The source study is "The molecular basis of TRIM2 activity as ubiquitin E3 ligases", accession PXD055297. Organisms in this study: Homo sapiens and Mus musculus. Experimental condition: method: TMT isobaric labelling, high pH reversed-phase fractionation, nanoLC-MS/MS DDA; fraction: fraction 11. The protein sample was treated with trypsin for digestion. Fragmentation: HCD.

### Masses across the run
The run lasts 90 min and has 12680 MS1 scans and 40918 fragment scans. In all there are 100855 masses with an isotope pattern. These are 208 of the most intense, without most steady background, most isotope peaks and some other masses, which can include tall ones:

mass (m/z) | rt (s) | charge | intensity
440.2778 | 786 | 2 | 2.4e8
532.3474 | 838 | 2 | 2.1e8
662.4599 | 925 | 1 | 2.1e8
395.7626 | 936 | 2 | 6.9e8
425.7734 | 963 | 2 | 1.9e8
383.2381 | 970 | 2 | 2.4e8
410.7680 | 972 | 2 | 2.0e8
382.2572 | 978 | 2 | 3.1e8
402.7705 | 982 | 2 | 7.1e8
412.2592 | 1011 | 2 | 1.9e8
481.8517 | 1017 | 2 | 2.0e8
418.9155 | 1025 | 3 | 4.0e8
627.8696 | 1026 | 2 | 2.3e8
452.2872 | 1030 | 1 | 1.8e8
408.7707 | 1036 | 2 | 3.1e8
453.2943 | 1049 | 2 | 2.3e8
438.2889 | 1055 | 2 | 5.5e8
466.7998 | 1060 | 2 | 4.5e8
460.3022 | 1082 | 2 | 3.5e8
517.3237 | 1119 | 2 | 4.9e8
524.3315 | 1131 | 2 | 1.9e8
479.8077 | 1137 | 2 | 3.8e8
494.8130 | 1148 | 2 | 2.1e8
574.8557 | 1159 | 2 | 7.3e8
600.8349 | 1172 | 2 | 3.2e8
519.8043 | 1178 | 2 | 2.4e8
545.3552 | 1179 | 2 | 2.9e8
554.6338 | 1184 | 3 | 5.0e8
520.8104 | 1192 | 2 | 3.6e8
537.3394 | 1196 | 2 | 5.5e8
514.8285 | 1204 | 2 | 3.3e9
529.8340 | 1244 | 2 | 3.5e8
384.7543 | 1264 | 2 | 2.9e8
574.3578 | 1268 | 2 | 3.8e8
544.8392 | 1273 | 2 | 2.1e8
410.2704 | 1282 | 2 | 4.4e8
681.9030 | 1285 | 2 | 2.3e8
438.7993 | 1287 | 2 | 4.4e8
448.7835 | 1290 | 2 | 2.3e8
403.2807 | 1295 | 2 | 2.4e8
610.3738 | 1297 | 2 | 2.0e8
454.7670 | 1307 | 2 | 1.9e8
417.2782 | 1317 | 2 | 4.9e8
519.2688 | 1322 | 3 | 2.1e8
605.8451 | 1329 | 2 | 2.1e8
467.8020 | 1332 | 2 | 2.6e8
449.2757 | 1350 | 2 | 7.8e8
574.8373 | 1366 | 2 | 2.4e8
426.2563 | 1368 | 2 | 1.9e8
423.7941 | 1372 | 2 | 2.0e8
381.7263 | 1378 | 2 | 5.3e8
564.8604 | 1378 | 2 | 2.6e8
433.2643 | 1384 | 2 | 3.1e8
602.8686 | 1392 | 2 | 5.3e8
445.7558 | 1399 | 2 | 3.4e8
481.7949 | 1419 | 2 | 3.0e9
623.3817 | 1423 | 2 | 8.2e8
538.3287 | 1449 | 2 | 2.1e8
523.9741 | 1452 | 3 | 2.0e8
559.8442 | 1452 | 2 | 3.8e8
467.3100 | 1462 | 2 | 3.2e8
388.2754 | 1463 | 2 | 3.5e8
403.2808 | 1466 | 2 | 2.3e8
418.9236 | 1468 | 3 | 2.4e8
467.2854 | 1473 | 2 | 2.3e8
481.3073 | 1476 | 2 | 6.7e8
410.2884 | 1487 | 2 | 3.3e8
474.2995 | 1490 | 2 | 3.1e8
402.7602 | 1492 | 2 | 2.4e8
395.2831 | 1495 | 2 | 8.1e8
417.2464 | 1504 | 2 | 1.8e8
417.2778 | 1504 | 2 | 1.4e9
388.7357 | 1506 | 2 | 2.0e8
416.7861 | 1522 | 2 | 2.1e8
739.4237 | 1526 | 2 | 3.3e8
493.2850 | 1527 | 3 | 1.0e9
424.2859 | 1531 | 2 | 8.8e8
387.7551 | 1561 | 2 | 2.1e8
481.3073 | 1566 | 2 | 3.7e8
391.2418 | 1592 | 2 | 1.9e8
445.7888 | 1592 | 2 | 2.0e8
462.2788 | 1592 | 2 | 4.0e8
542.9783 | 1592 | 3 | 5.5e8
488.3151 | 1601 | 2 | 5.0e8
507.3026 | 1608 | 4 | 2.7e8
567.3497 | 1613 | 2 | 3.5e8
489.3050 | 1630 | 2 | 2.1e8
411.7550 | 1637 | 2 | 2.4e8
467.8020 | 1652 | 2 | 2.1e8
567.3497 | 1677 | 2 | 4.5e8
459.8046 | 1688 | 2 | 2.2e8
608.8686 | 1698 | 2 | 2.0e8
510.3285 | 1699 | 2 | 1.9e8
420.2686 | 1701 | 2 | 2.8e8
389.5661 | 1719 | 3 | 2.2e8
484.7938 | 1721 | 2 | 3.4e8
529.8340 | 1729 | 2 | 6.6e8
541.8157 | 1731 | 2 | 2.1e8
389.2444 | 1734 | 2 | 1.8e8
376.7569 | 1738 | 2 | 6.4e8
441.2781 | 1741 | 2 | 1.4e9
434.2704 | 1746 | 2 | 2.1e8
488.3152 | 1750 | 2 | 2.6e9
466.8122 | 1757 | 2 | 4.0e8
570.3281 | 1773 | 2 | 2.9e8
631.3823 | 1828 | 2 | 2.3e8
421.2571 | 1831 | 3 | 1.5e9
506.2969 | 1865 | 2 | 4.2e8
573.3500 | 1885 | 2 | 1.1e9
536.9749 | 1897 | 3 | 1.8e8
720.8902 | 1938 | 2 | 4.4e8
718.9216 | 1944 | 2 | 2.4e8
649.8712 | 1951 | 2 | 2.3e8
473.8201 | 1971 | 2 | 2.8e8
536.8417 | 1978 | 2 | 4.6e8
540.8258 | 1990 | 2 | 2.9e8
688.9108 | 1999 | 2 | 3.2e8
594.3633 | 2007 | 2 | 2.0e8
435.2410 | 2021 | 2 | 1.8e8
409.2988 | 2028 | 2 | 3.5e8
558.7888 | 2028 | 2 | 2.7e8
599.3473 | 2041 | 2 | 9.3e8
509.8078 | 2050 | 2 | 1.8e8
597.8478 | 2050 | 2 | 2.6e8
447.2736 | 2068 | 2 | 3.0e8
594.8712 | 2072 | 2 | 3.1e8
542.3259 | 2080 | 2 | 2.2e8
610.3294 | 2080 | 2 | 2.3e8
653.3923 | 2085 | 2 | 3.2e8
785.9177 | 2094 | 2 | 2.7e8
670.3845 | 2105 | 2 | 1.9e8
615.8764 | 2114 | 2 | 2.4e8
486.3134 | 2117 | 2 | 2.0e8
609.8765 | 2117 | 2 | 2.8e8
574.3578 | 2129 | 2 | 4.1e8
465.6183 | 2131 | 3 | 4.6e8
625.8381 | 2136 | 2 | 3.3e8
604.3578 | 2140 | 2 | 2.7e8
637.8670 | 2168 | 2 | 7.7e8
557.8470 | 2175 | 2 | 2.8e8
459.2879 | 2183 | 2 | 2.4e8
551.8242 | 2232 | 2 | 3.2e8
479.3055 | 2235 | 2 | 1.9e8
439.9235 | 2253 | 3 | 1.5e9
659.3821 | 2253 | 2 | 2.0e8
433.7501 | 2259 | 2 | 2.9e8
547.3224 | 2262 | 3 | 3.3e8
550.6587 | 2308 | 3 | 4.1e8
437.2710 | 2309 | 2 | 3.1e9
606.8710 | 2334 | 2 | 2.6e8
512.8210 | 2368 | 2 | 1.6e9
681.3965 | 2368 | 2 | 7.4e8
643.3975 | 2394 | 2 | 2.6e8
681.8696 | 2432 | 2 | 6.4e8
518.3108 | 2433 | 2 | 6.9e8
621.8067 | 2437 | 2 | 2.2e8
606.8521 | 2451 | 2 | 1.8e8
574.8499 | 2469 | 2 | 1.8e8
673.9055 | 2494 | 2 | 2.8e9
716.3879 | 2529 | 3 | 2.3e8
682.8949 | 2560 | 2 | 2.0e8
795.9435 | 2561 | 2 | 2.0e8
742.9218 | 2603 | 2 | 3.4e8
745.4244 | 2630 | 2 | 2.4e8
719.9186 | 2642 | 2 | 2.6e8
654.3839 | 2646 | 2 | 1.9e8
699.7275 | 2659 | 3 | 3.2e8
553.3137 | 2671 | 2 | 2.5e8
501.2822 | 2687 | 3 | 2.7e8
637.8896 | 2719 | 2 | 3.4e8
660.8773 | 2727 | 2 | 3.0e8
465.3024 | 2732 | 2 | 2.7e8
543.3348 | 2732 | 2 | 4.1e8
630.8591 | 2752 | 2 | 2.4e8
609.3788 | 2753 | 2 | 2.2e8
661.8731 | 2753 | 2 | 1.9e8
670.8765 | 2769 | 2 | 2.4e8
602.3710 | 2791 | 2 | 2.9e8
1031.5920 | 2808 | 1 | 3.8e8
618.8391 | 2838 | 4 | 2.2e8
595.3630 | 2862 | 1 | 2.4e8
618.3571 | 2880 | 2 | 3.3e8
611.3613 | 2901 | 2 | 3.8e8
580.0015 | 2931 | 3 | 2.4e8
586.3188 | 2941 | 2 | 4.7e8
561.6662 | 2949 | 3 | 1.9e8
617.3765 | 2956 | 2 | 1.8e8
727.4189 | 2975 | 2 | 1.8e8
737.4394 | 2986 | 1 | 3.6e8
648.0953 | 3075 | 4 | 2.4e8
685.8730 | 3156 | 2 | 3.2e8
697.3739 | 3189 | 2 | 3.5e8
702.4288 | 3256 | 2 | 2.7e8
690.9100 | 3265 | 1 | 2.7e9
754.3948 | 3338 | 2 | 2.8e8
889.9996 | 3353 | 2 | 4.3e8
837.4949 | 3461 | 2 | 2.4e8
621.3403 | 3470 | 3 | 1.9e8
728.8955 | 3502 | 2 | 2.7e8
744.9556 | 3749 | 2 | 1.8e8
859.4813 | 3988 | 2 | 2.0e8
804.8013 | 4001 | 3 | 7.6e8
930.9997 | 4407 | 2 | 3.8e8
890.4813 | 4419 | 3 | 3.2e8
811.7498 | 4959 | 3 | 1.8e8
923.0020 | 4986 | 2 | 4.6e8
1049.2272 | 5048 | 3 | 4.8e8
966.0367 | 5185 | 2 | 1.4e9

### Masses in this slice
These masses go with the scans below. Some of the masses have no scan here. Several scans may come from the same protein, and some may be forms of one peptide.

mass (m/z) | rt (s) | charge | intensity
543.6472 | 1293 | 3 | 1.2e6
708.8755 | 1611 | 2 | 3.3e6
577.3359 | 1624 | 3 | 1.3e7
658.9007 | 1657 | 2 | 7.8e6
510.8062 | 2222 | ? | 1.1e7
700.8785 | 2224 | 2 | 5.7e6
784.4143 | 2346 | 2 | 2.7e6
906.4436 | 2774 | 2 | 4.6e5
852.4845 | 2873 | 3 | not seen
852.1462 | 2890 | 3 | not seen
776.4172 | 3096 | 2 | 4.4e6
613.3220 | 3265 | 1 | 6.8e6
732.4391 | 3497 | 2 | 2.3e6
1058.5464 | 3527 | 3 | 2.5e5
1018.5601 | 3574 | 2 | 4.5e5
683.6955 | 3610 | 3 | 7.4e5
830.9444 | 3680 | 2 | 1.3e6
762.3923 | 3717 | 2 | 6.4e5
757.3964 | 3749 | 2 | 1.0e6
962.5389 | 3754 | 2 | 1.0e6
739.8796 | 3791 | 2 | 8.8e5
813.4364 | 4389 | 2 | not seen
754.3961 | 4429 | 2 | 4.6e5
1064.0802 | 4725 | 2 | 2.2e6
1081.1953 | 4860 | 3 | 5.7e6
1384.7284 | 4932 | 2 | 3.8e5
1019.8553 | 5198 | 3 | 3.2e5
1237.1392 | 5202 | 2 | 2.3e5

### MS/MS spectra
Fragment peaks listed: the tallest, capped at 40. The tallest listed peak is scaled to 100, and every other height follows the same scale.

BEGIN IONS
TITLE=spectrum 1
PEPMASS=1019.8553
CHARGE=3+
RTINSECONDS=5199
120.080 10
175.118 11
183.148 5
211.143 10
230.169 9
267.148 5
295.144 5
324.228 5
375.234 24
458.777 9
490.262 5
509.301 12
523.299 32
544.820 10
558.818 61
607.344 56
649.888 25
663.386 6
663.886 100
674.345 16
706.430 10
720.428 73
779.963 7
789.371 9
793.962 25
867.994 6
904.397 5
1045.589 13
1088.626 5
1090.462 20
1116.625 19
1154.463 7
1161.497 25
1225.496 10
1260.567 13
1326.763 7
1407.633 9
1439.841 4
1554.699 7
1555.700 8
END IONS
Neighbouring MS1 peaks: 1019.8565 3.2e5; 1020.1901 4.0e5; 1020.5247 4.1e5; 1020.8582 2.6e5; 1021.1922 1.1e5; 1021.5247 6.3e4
Assignment: (+229.16)-AK(+229.16)EEEAPLLFFVAGEDDM(+15.99)TDSLR [99%]
Matched peaks:
mz,ion
120.08,immonium F
175.12,y1
183.15,internal-PL-CO
211.14,internal-PL
230.17,whole tag
267.15,internal-FF-CO
295.14,internal-FF
324.23,internal-PLL
375.23,y3
458.78,b4²⁺
490.26,y4
523.30,b5²⁺
558.82,b6²⁺
607.34,b7²⁺
663.89,b8²⁺
674.35,y6-CH4SO
720.43,b9²⁺
789.37,y7-CH4SO
793.96,b10²⁺
904.40,y8-CH4SO
1045.59,b5
1088.63,a6
1090.46,y10-CH4SO
1116.63,b6
1154.46,y10
1161.50,y11-CH4SO
1225.50,y11
1260.57,y12-CH4SO
1326.76,b8
1407.63,y13-CH4SO
1439.84,b9
1554.70,y14-CH4SO
1555.70,y14-CH4SO 13C

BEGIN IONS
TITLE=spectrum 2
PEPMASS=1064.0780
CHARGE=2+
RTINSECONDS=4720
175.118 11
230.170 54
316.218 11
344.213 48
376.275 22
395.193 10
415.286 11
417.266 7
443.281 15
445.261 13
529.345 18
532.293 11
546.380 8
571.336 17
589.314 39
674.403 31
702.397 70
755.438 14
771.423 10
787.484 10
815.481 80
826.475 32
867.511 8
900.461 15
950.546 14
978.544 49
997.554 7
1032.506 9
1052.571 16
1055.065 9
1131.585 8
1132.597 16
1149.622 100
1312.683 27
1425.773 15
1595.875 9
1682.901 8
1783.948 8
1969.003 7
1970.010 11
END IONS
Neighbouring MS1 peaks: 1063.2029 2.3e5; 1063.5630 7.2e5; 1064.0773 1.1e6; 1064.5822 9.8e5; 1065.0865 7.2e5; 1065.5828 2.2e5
Assignment: (+229.16)-NTSGLLYPPEAPELQIR [90%]
Matched peaks:
mz,ion
175.12,y1
230.17,whole tag
316.22,a1
344.21,b1
395.19,internal-PPEA
417.27,a2
445.26,b2
529.35,y4
532.29,b3
589.31,b4
674.40,a5
702.40,b5
755.44,y6
787.48,a6
815.48,b6
826.48,y7
950.55,a7
978.54,b7
1052.57,y9
1132.60,y10-NH3
1149.62,y10
1312.68,y11
1425.77,y12
1595.88,y14
1682.90,y15
1783.95,y16
Further peaks fit a co-eluting peptide: (+229.16)-NVQAEEMVEFSSGLK(+229.16) (2+, m/z 1063.56): y1 376.28, b2 443.28, y3 546.38, b3 571.34, b5 771.42, y6 867.51, b6 900.46

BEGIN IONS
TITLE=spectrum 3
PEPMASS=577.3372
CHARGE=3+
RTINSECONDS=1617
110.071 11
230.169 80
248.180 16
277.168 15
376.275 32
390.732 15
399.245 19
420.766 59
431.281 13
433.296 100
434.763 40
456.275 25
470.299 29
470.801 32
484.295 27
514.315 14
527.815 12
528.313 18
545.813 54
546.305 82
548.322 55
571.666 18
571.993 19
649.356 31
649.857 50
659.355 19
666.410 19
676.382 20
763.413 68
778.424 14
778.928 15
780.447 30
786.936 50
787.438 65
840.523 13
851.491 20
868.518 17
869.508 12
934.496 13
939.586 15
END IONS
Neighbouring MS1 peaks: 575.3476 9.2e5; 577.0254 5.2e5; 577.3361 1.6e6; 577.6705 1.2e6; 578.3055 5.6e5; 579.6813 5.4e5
Assignment: (+229.16)-SRPLNAVSQDGK(+229.16) [99%]
Matched peaks:
mz,ion
230.17,whole tag
277.17,b3-NH3²⁺
376.28,y1
390.73,b5-NH3²⁺
399.25,b5²⁺
433.30,y2
434.76,b6²⁺
456.28,b2-NH3
484.30,b7²⁺
527.82,b8²⁺
548.32,y3
571.67,p-NH3³⁺
649.36,b10²⁺
649.86,b10²⁺ 13C
659.36,y4-NH3
666.41,b4-NH3
676.38,y4
763.41,y5
840.52,a6
851.49,b6-NH3
868.52,b6

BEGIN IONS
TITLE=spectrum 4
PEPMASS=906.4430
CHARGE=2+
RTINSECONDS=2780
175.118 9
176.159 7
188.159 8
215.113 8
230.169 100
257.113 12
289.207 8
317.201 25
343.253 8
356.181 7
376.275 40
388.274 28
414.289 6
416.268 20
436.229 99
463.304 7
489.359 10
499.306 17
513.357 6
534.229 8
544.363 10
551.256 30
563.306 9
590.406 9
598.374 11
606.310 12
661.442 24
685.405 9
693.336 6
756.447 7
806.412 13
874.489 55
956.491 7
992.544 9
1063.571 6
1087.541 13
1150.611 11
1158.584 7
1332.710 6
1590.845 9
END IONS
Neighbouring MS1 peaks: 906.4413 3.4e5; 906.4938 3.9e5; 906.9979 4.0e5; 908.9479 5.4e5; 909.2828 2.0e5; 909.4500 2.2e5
Assignment: (+229.16)-FNDSYSYNESK(+229.16) [80%]
Matched peaks:
mz,ion
230.17,whole tag
376.28,y1
463.30,y2
606.31,b3
693.34,b4
956.49,y6

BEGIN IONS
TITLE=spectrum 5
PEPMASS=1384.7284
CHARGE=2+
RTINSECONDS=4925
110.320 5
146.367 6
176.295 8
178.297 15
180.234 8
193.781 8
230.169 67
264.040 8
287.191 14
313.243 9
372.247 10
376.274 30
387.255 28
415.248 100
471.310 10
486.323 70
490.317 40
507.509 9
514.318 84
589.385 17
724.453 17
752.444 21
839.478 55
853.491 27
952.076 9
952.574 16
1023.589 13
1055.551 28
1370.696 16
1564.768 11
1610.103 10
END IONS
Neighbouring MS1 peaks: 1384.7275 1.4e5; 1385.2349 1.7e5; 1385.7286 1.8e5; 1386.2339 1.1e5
Assignment: (+229.16)-GQVPLESDSVEFNNAISYVNK(+229.16) [99%]
Matched peaks:
mz,ion
230.17,whole tag
287.19,b1
376.27,y1
387.26,a2
415.25,b2
486.32,a3
490.32,y2
514.32,b3
589.39,y3
724.45,b5
752.44,y4
839.48,y5
853.49,b6
1023.59,y7
1055.55,b8
1370.70,b11

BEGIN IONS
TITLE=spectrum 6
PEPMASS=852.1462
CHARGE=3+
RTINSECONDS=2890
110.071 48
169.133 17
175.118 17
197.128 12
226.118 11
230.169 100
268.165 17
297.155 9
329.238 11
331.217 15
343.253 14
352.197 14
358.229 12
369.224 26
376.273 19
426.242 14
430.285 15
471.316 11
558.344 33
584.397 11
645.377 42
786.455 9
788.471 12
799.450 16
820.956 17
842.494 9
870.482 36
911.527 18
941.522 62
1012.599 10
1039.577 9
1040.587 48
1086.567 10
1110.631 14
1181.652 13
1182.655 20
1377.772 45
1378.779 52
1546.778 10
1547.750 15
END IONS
Assignment: (+229.16)-TVQSPGAAVHPVAAQSTGVVVPPR [99%]
Matched peaks:
mz,ion
110.07,immonium H
169.13,internal-PV-CO
175.12,y1
197.13,internal-PV
226.12,internal-PGA
230.17,whole tag
268.17,internal-PVA
297.16,internal-PGAA
331.22,b1
352.20,y3-NH3
369.22,y3
430.29,b2
558.34,b3
645.38,b4
799.45,b6
842.49,a7
870.48,b7
911.53,y9
941.52,b8
1012.60,a9
1039.58,y10
1040.59,b9
1110.63,y11
1181.65,y12
1377.77,y14
1378.78,y14 13C

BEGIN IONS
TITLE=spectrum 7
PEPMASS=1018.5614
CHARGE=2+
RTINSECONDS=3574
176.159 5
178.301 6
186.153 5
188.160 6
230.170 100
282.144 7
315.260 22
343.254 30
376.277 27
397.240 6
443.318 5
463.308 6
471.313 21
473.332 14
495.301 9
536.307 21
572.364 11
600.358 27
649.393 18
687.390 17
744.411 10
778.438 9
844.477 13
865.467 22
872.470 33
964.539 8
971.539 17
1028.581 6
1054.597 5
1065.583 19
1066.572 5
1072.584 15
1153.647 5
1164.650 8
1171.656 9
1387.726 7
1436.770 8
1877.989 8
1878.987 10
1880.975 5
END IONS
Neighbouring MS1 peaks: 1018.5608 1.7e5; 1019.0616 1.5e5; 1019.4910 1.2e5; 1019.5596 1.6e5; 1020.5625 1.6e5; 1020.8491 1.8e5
Assignment: (+229.16)-LQESGQVTVSELC(+57.02)K(+229.16) [99%]
Matched peaks:
mz,ion
230.17,whole tag
315.26,a1
343.25,b1
376.28,y1
443.32,a2
471.31,b2
536.31,y2
572.36,a3
600.36,b3
649.39,y3
687.39,b4
744.41,b5
778.44,y4
844.48,a6
865.47,y5
872.47,b6
964.54,y6
971.54,b7
1065.58,y7
1072.58,b8
1153.65,b9-H2O
1164.65,y8
1171.66,b9
1387.73,b11
1436.77,y11

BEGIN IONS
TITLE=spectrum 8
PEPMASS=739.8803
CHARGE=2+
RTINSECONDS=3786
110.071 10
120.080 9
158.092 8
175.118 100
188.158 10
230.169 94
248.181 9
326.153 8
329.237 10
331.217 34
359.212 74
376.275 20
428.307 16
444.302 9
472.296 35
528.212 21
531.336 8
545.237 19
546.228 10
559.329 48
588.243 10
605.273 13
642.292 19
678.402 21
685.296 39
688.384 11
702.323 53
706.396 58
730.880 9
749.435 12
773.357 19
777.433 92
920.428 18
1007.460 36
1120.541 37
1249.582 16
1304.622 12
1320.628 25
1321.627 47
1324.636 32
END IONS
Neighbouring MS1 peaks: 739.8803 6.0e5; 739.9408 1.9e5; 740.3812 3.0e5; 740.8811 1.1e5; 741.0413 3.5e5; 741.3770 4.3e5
Assignment: (+229.16)-ELSFAPPMSDR [99%]
Matched peaks:
mz,ion
120.08,immonium F
158.09,y1-NH3
175.12,y1
230.17,whole tag
326.15,internal-PPM
331.22,a1
359.21,b1
444.30,a2
472.30,b2
528.21,internal-PPMSD
531.34,a3
559.33,b3
588.24,y5-NH3
605.27,y5
678.40,a4
685.30,y6-NH3
688.38,b4-H2O
702.32,y6
706.40,b4
749.44,a5
773.36,y7
777.43,b5
920.43,y8
1007.46,y9
1120.54,y10

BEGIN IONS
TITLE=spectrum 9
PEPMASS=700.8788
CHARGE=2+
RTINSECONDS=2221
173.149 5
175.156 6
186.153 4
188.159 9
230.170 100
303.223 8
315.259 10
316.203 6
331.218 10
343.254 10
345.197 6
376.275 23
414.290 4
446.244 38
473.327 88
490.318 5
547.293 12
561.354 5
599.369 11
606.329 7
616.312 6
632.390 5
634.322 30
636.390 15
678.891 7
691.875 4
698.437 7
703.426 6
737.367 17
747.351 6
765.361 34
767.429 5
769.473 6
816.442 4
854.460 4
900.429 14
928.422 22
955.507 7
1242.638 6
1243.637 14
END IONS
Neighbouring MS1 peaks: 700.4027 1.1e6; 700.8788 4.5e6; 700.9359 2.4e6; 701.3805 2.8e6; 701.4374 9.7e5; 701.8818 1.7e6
Assignment: (+229.16)-TDTSMYPK(+229.16) [99%]
Matched peaks:
mz,ion
230.17,whole tag
303.22,a1
331.22,b1
376.28,y1
446.24,b2
473.33,y2
547.29,b3
606.33,a4
616.31,b4-H2O
634.32,b4
636.39,y3
691.88,p-H2O²⁺
737.37,a5
747.35,b5-H2O
765.36,b5
767.43,y4
854.46,y5
900.43,a6
928.42,b6
955.51,y6
Further peaks fit a co-eluting peptide: (+229.16)-IAGQVAAANK(+229.16) (2+, m/z 700.94): b2 414.29, y2 490.32, y3 561.35, b4 599.37, y4 632.39, b5 698.44, y5 703.43, b6 769.47

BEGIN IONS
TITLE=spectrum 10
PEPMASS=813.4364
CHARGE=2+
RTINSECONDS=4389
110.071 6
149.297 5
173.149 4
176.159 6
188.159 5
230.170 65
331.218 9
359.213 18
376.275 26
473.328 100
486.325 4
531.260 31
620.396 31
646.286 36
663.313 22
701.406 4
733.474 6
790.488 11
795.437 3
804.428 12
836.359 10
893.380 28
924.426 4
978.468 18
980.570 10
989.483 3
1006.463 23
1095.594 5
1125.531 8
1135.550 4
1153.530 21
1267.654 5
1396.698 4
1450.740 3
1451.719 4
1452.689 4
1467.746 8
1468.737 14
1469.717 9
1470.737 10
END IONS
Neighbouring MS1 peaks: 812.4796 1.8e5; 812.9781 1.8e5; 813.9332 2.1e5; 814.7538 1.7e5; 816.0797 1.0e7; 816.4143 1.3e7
Assignment: (+229.16)-EGDDW(+3.99)GIFPK(+229.16) [90%]
Matched peaks:
mz,ion
230.17,whole tag
331.22,a1
359.21,b1
376.28,y1
473.33,y2
531.26,b3
620.40,y3
646.29,b4
733.47,y4
804.43,p-H2O²⁺
836.36,b5
893.38,b6
978.47,a7
980.57,y6
1006.46,b7
1095.59,y7
1125.53,a8
1153.53,b8
1267.65,y9

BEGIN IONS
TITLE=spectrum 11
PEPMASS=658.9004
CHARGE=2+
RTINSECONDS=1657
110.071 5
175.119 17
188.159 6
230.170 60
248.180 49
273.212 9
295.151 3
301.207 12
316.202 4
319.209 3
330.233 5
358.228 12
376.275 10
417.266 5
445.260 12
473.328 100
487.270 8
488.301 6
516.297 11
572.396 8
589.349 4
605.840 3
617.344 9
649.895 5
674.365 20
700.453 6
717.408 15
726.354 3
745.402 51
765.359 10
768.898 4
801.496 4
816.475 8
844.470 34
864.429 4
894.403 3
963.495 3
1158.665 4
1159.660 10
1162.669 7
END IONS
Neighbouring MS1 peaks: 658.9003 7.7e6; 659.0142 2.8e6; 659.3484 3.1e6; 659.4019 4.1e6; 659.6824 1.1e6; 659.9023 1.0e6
Assignment: (+229.16)-AGSATGAVPK(+229.16) [99%]
Matched peaks:
mz,ion
230.17,whole tag
273.21,a1
301.21,b1
330.23,a2
358.23,b2
376.28,y1
417.27,a3
445.26,b3
473.33,y2
488.30,a4
516.30,b4
572.40,y3
589.35,a5
617.34,b5
649.90,p-H2O²⁺
674.37,b6
700.45,y5
717.41,a7
745.40,b7
801.50,y6
816.48,a8
844.47,b8

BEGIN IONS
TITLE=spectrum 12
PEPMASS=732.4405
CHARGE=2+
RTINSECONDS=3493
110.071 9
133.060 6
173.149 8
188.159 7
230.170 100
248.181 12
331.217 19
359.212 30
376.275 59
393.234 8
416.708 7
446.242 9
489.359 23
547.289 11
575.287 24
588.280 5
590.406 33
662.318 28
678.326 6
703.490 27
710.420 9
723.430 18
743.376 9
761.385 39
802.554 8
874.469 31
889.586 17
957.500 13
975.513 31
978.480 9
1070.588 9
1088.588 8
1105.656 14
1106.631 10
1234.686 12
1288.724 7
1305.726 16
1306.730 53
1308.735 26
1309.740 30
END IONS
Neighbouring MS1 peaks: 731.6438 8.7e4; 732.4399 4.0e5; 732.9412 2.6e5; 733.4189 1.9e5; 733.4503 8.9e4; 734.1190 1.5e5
Assignment: (+229.16)-ESESVLTLK(+229.16) [99%]
Matched peaks:
mz,ion
230.17,whole tag
331.22,a1
359.21,b1
376.28,y1
446.24,b2
489.36,y2
547.29,a3
575.29,b3
590.41,y3
662.32,b4
703.49,y4
723.43,p-H2O²⁺
743.38,b5-H2O
761.39,b5
802.55,y5
874.47,b6
889.59,y6
957.50,b7-H2O
975.51,b7
1070.59,b8-H2O
1088.59,b8
1105.66,y8

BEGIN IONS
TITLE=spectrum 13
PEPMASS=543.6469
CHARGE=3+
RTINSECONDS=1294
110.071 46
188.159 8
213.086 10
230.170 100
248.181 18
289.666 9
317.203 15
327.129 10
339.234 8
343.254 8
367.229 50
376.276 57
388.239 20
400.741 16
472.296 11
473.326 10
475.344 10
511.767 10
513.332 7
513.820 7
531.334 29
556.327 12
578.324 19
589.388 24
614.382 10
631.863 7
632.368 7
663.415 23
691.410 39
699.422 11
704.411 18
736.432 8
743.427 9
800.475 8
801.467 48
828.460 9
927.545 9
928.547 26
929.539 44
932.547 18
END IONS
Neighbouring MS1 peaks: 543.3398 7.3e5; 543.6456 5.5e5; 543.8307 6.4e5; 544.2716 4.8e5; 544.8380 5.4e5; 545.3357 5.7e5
Assignment: (+229.16)-HPGGLHPDNVK(+229.16) [99%]
Matched peaks:
mz,ion
110.07,immonium H
213.09,internal-PD
230.17,whole tag
289.67,b4²⁺
327.13,internal-PDN
339.23,a1
367.23,b1
376.28,y1
475.34,y2
578.32,b4
589.39,y3
631.86,y10²⁺
632.37,y10²⁺ 13C
663.42,a5
691.41,b5
704.41,y4
800.48,a6
801.47,y5
828.46,b6

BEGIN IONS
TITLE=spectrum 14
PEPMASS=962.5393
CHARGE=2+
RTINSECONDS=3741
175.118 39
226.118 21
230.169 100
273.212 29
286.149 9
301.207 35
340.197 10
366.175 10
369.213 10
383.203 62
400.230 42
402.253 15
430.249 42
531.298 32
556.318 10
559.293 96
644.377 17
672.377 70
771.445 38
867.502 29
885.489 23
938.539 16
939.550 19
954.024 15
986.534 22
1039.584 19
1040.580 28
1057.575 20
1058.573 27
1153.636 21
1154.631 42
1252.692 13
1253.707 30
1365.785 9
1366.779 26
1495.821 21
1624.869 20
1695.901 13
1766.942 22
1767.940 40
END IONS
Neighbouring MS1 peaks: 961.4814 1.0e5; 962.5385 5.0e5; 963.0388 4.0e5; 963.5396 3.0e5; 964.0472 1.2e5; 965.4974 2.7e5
Assignment: (+229.16)-AEELVNTAPLTGVPQR [99%]
Matched peaks:
mz,ion
175.12,y1
226.12,internal-PQ
230.17,whole tag
273.21,a1
286.15,y2-NH3
301.21,b1
369.21,internal-PLTG
383.20,y3-NH3
400.23,y3
402.25,a2
430.25,b2
531.30,a3
556.32,y5
559.29,b3
644.38,a4
672.38,b4
771.45,b5
867.50,y8
885.49,b6
938.54,y9
954.02,p-NH3²⁺
986.53,b7
1039.58,y10
1057.58,b8
1153.64,y11
1154.63,b9
1252.69,y12
1365.79,y13

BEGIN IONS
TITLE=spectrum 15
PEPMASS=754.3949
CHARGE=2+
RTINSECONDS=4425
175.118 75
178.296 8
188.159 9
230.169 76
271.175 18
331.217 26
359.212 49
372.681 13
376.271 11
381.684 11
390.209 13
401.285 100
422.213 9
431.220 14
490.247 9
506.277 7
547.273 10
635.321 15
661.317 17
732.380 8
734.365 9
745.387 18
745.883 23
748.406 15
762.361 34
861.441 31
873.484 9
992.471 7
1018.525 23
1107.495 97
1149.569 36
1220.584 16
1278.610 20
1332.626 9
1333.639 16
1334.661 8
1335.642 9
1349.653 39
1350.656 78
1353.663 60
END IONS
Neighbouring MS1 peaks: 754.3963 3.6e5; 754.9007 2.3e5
Assignment: (+229.16)-EMGNTVMDIIR [99%]
Matched peaks:
mz,ion
175.12,y1
230.17,whole tag
271.18,y2-NH3
331.22,a1
359.21,b1
401.29,y3
490.25,b2
547.27,b3
661.32,b4
734.37,a5
745.39,p-H2O²⁺
745.88,p-NH3²⁺
762.36,b5
861.44,b6
992.47,b7
1018.53,y9
1107.50,b8
1149.57,y10
1220.58,b9

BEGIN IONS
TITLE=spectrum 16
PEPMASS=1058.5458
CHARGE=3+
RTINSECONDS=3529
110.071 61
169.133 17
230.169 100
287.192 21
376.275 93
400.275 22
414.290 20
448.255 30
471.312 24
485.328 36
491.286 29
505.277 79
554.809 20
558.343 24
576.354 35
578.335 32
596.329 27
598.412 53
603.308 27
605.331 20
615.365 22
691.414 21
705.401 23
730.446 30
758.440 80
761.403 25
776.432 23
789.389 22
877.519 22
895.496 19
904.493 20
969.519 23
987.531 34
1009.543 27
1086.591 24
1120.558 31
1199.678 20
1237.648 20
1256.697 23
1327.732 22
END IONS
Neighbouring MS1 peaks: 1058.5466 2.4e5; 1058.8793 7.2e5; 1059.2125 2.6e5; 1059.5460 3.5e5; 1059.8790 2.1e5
Assignment: (+229.16)-GIASGPTSSVLGAHTENQASSDSVLSDK(+229.16) [99%]
Matched peaks:
mz,ion
110.07,immonium H
230.17,whole tag
287.19,b1
376.28,y1
400.28,b2
471.31,b3
558.34,b4
578.34,y3
615.37,b5
691.41,y4
877.52,y6
969.52,b9-H2O
987.53,b9
1086.59,b10
1199.68,b11
1237.65,y10
1256.70,b12
1327.73,b13
Further peaks fit a co-eluting peptide: (+229.16)-AIALC(+57.02)HNVTPVYESNGVTDQAEAEK(+229.16) (3+, m/z 1058.88): b2 414.29, b3 485.33, y3 576.35, b4 598.41, b5 758.44, y5 776.43, b6 895.50, y6 904.49, b7 1009.54, y8 1120.56

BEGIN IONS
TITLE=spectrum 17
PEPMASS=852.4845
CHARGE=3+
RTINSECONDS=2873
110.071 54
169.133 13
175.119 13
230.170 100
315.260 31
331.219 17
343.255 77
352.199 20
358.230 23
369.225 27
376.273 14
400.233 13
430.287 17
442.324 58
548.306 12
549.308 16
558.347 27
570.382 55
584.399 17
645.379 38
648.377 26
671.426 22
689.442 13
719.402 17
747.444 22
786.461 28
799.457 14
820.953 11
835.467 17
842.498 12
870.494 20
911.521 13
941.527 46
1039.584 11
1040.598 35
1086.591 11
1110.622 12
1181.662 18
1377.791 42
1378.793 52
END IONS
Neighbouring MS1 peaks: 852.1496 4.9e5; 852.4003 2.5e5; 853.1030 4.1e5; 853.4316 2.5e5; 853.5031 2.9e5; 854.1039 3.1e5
Assignment: (+229.16)-TVQSPGAAVHPVAAQSTGVVVPPR selected as M+1 [99%]
Matched peaks:
mz,ion
110.07,immonium H
175.12,y1
230.17,whole tag
331.22,b1
352.20,y3-NH3
369.23,y3
430.29,b2
558.35,b3
645.38,b4
799.46,b6
842.50,a7
870.49,b7
911.52,y9
941.53,b8
1039.58,y10
1040.60,b9
1110.62,y11
1181.66,y12
1377.79,y14
1378.79,y14 13C

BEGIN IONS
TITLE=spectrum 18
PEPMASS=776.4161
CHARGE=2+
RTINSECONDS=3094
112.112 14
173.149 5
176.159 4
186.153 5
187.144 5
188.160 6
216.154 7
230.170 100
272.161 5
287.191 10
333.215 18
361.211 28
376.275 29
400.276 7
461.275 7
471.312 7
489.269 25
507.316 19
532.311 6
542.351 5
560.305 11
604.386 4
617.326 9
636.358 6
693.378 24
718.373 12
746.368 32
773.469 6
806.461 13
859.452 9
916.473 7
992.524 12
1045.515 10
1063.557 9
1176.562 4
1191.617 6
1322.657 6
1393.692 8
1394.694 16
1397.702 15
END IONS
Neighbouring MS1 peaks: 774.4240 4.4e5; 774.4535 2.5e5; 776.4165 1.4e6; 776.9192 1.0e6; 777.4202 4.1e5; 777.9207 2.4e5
Assignment: (+229.16)-MQAGEIGEMK(+229.16) [99%]
Matched peaks:
mz,ion
230.17,whole tag
333.22,a1
361.21,b1
376.28,y1
461.28,a2
489.27,b2
507.32,y2
532.31,a3
560.31,b3
617.33,b4
636.36,y3
693.38,y4
718.37,a5
746.37,b5
806.46,y5
859.45,b6
916.47,b7
992.52,y7
1045.52,b8
1063.56,y8
1176.56,b9
1191.62,y9

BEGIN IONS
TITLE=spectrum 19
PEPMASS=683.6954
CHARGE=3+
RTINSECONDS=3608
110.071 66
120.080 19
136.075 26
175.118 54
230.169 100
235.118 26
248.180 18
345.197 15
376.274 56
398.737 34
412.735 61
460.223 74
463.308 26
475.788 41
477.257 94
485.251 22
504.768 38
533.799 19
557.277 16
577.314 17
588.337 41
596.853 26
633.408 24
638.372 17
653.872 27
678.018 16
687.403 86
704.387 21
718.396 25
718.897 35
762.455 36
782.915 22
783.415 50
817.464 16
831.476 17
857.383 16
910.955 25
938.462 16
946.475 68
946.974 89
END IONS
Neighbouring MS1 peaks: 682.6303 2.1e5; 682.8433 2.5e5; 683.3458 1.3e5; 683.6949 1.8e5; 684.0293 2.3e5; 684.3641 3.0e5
Assignment: (+229.16)-SK(+229.16)FELENEEFYR [99%]
Matched peaks:
mz,ion
120.08,immonium F
136.08,immonium Y
175.12,y1
230.17,whole tag
475.79,b4²⁺
485.25,y3
588.34,b6-NH3²⁺
596.85,b6²⁺
653.87,b7²⁺
678.02,p-NH3³⁺
718.40,b8²⁺
718.90,b8²⁺ 13C
782.92,b9²⁺
857.38,y6

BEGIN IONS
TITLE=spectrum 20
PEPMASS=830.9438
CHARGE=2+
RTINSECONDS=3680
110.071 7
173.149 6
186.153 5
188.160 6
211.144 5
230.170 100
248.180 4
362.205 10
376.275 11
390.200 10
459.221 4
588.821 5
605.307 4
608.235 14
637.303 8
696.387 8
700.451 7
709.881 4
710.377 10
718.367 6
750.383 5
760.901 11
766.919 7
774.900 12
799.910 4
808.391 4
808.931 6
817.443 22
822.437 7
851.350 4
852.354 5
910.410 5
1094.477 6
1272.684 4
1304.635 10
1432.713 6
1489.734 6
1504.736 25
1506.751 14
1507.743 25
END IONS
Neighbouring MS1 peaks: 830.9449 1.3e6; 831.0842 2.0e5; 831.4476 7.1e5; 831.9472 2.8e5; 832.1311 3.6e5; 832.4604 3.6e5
Assignment: none found

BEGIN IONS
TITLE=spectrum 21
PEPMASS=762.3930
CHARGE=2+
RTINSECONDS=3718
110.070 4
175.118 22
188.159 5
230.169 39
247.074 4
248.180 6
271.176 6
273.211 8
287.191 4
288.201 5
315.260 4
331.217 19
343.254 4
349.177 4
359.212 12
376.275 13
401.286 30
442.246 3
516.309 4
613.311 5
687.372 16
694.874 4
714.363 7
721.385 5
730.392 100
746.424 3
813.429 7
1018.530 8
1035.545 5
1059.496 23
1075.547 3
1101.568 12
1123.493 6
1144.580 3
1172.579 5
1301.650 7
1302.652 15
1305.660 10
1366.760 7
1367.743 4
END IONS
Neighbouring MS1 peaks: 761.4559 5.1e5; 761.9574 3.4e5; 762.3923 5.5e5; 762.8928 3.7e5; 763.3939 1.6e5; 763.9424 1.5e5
Against scan 15, the neutral mass is about 16.00 Da heavier. Recurring here: that scan's b1, y1, y3 and y9. Moved by the same mass: scan 15's b8 to 1123.49.
Assignment: (+229.16)-EM(+15.99)GNTVMDIIR [99%]
Matched peaks:
mz,ion
175.12,y1
230.17,whole tag
271.18,y2-NH3
288.20,y2
331.22,a1
359.21,b1
401.29,y3
442.25,b2-CH4SO
516.31,y4
613.31,b4-CH4SO
714.36,b5-CH4SO
730.39,p-CH4SO²⁺
746.42,y6
813.43,b6-CH4SO
1018.53,y9
1059.50,b8-CH4SO
1101.57,y10-CH4SO
1123.49,b8
1172.58,b9-CH4SO

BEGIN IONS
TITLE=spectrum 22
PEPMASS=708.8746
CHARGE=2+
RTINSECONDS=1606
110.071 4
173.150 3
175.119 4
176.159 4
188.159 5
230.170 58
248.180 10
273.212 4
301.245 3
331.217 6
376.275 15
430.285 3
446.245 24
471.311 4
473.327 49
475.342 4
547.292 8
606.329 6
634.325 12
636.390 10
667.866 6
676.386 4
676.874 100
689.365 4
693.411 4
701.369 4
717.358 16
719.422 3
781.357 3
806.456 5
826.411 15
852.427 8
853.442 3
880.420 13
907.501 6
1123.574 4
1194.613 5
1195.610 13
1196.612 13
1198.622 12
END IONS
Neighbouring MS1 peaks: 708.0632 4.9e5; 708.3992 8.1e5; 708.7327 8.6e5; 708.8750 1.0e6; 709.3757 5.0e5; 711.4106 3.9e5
Compared with scan 9, this peptide measures about 15.99 Da heavier. Shared peaks include that scan's b1, b2, b3, b4, y1, y2 and y3. Shifted by that mass: scan 9's b5 to 781.36.
Assignment: (+229.16)-TDTSM(+15.99)YPK(+229.16) [99%]
Matched peaks:
mz,ion
230.17,whole tag
331.22,b1
376.28,y1
446.25,b2
473.33,y2
547.29,b3
606.33,a4
634.33,b4
636.39,y3
676.87,p-CH4SO²⁺
717.36,b5-CH4SO
781.36,b5
806.46,y5-CH4SO
880.42,b6-CH4SO

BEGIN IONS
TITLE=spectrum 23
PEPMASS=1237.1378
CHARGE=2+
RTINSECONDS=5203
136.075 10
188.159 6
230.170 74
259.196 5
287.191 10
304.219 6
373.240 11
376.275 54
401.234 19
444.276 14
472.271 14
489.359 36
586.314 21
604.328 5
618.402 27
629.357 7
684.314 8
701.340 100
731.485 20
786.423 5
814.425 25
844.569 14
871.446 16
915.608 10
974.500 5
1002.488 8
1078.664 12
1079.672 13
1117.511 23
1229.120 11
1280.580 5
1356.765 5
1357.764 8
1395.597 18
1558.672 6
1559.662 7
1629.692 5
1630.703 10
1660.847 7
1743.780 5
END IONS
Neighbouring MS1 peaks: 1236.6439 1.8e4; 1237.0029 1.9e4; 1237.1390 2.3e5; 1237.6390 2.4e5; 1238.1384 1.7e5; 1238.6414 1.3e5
Assignment: (+229.16)-GNANDIGMDYDYALLELK(+229.16) [99%]
Matched peaks:
mz,ion
136.08,immonium Y
230.17,whole tag
259.20,a1
287.19,b1
373.24,a2
376.28,y1
401.23,b2
444.28,a3
472.27,b3
489.36,y2
586.31,b4
618.40,y3
684.31,b5-NH3
701.34,b5
731.49,y4
814.43,b6
844.57,y5
871.45,b7
915.61,y6
1002.49,b8
1078.66,y7
1079.67,y7 13C
1117.51,b9
1280.58,b10
1356.77,y9
1357.76,y9 13C
1395.60,b11
1558.67,b12
1559.66,b12 13C
1629.69,b13
1630.70,b13 13C

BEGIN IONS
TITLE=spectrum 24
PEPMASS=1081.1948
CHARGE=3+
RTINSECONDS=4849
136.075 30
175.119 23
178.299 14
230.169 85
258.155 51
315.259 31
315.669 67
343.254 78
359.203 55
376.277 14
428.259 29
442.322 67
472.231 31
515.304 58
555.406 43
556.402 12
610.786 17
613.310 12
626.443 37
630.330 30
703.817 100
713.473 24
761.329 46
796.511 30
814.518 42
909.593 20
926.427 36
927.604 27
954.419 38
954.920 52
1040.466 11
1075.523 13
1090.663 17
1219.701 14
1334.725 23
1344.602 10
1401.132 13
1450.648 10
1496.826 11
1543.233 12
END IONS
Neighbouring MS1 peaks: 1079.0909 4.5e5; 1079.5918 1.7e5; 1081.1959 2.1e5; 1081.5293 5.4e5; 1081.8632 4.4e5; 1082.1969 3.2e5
Assignment: (+229.16)-LVIASTLYEDGTLDDGEYNPTDDRPSR [99%]
Matched peaks:
mz,ion
136.08,immonium Y
175.12,y1
230.17,whole tag
258.16,y4²⁺
315.26,a1
315.67,y5²⁺
343.25,b1
359.20,y3
442.32,b2
472.23,y8²⁺
515.30,y4
555.41,b3
610.79,y10²⁺
613.31,y5-NH3
626.44,b4
630.33,y5
703.82,y12²⁺
713.47,b5
761.33,y13²⁺
796.51,b6-H2O
814.52,b6
909.59,b7-H2O
926.43,y8-NH3
927.60,b7
954.42,y17²⁺
954.92,y17²⁺ 13C
1040.47,y9-NH3
1075.52,p-NH3³⁺
1090.66,b8
1219.70,b9
1334.73,b10

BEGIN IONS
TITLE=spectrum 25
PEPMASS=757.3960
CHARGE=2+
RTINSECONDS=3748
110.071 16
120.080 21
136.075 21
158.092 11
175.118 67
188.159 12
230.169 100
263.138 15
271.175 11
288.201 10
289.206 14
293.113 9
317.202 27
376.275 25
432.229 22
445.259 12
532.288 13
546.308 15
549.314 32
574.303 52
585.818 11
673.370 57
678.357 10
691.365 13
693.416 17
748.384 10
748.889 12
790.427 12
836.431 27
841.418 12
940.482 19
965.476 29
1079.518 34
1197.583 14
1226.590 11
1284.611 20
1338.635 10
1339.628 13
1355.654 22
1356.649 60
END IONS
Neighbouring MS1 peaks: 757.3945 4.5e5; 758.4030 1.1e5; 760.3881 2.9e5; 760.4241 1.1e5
Assignment: (+229.16)-SQEVYENFLR [99%]
Matched peaks:
mz,ion
120.08,immonium F
136.08,immonium Y
158.09,y1-NH3
175.12,y1
230.17,whole tag
263.14,internal-VY
271.18,y2-NH3
288.20,y2
289.21,a1
293.11,internal-YE
317.20,b1
445.26,b2
532.29,y4-NH3
546.31,a3
549.31,y4
574.30,b3
673.37,b4
678.36,y5
748.38,p-H2O²⁺
748.89,p-H2O²⁺ 13C
836.43,b5
841.42,y6
940.48,y7
965.48,b6
1079.52,b7
1197.58,y9
1226.59,b8

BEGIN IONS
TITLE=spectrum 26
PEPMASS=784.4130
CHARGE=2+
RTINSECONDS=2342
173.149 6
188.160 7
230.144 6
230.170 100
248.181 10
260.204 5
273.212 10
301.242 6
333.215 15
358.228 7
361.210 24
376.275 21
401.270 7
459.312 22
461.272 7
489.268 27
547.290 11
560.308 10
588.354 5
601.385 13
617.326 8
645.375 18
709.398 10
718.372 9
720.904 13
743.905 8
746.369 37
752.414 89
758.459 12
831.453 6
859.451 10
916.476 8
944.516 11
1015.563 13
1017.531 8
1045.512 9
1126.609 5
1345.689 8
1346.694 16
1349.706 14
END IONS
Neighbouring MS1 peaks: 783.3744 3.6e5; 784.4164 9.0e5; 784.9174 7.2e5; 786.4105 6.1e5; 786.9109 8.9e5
Against scan 18, the neutral mass is about 15.99 Da heavier. Recurring here: that scan's b2, b3, b4, b5, b6, b7, b8 and y1.
Assignment: (+229.16)-MQAGEIGEM(+15.99)K(+229.16) [99%]
Matched peaks:
mz,ion
230.17,whole tag
333.22,a1
361.21,b1
376.28,y1
459.31,y2-CH4SO
461.27,a2
489.27,b2
560.31,b3
588.35,y3-CH4SO
617.33,b4
645.38,y4-CH4SO
718.37,a5
746.37,b5
752.41,p-CH4SO²⁺
758.46,y5-CH4SO
831.45,a6
859.45,b6
916.48,b7
1015.56,y8-CH4SO
1045.51,b8

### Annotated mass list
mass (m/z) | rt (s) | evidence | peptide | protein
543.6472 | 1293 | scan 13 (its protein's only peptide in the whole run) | (+229.16)-HPGGLHPDNVK(+229.16) | Cdk14 (rests on one peptide)
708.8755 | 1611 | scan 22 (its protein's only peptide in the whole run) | (+229.16)-TDTSM(+15.99)YPK(+229.16) | Gusb (rests on one peptide)
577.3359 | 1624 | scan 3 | (+229.16)-SRPLNAVSQDGK(+229.16) | Ybx3
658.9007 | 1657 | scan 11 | (+229.16)-AGSATGAVPK(+229.16) | Armcx2
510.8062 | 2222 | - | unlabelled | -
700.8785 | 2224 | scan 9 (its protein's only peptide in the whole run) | (+229.16)-TDTSMYPK(+229.16) | Gusb (rests on one peptide)
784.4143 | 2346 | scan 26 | (+229.16)-MQAGEIGEM(+15.99)K(+229.16) | Ybx3
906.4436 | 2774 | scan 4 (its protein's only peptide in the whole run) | (+229.16)-FNDSYSYNESK(+229.16) (uncertain) | Lcorl, if the peptide is right (rests on one peptide)
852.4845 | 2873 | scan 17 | (+229.16)-TVQSPGAAVHPVAAQSTGVVVPPR selected as M+1 | Armcx2
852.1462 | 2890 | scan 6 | (+229.16)-TVQSPGAAVHPVAAQSTGVVVPPR | Armcx2
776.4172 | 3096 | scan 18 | (+229.16)-MQAGEIGEMK(+229.16) | Ybx3
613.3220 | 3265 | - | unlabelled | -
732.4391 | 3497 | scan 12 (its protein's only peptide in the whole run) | (+229.16)-ESESVLTLK(+229.16) | Ppp3ca (or a close relative) (rests on one peptide)
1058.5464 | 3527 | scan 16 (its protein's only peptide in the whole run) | (+229.16)-GIASGPTSSVLGAHTENQASSDSVLSDK(+229.16) | Rsbn1l (rests on one peptide)
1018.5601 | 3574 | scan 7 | (+229.16)-LQESGQVTVSELC(+57.02)K(+229.16) | Ufl1
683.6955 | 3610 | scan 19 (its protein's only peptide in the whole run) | (+229.16)-SK(+229.16)FELENEEFYR | Chst12 (rests on one peptide)
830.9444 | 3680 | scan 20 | unlabelled | -
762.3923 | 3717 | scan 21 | (+229.16)-EM(+15.99)GNTVMDIIR | Cd82
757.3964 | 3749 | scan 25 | (+229.16)-SQEVYENFLR | Sin3b
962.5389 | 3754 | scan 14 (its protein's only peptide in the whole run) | (+229.16)-AEELVNTAPLTGVPQR | Tmem132a (rests on one peptide)
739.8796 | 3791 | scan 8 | (+229.16)-ELSFAPPMSDR | Sin3b
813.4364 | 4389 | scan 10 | (+229.16)-EGDDW(+3.99)GIFPK(+229.16) | Ppid
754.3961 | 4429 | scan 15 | (+229.16)-EMGNTVMDIIR | Cd82
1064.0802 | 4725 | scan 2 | (+229.16)-NTSGLLYPPEAPELQIR | Trappc8
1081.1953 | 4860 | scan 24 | (+229.16)-LVIASTLYEDGTLDDGEYNPTDDRPSR | Polr2h
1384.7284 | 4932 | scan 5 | (+229.16)-GQVPLESDSVEFNNAISYVNK(+229.16) | Sin3b
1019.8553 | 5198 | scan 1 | (+229.16)-AK(+229.16)EEEAPLLFFVAGEDDM(+15.99)TDSLR | Nxn
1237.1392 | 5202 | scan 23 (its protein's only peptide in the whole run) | (+229.16)-GNANDIGMDYDYALLELK(+229.16) | Prss23 (rests on one peptide)

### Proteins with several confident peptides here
- Scans 3, 18 and 26: 2 peptides of Y-box-binding protein 3 (Ybx3, Q9JKB3). These scans cover residues 251-260 and 328-339 of its 361 residues.
- Scans 5, 8 and 25: 3 peptides of Paired amphipathic helix protein Sin3b (Sin3b, Q62141). These scans cover residues 143-163, 311-320 and 361-371 of its 1098 residues.
- Scans 6, 11 and 17: 2 peptides of Armadillo repeat-containing X-linked protein 2 (Armcx2, Q6A058). These scans cover residues 295-318 and 422-431 of its 784 residues.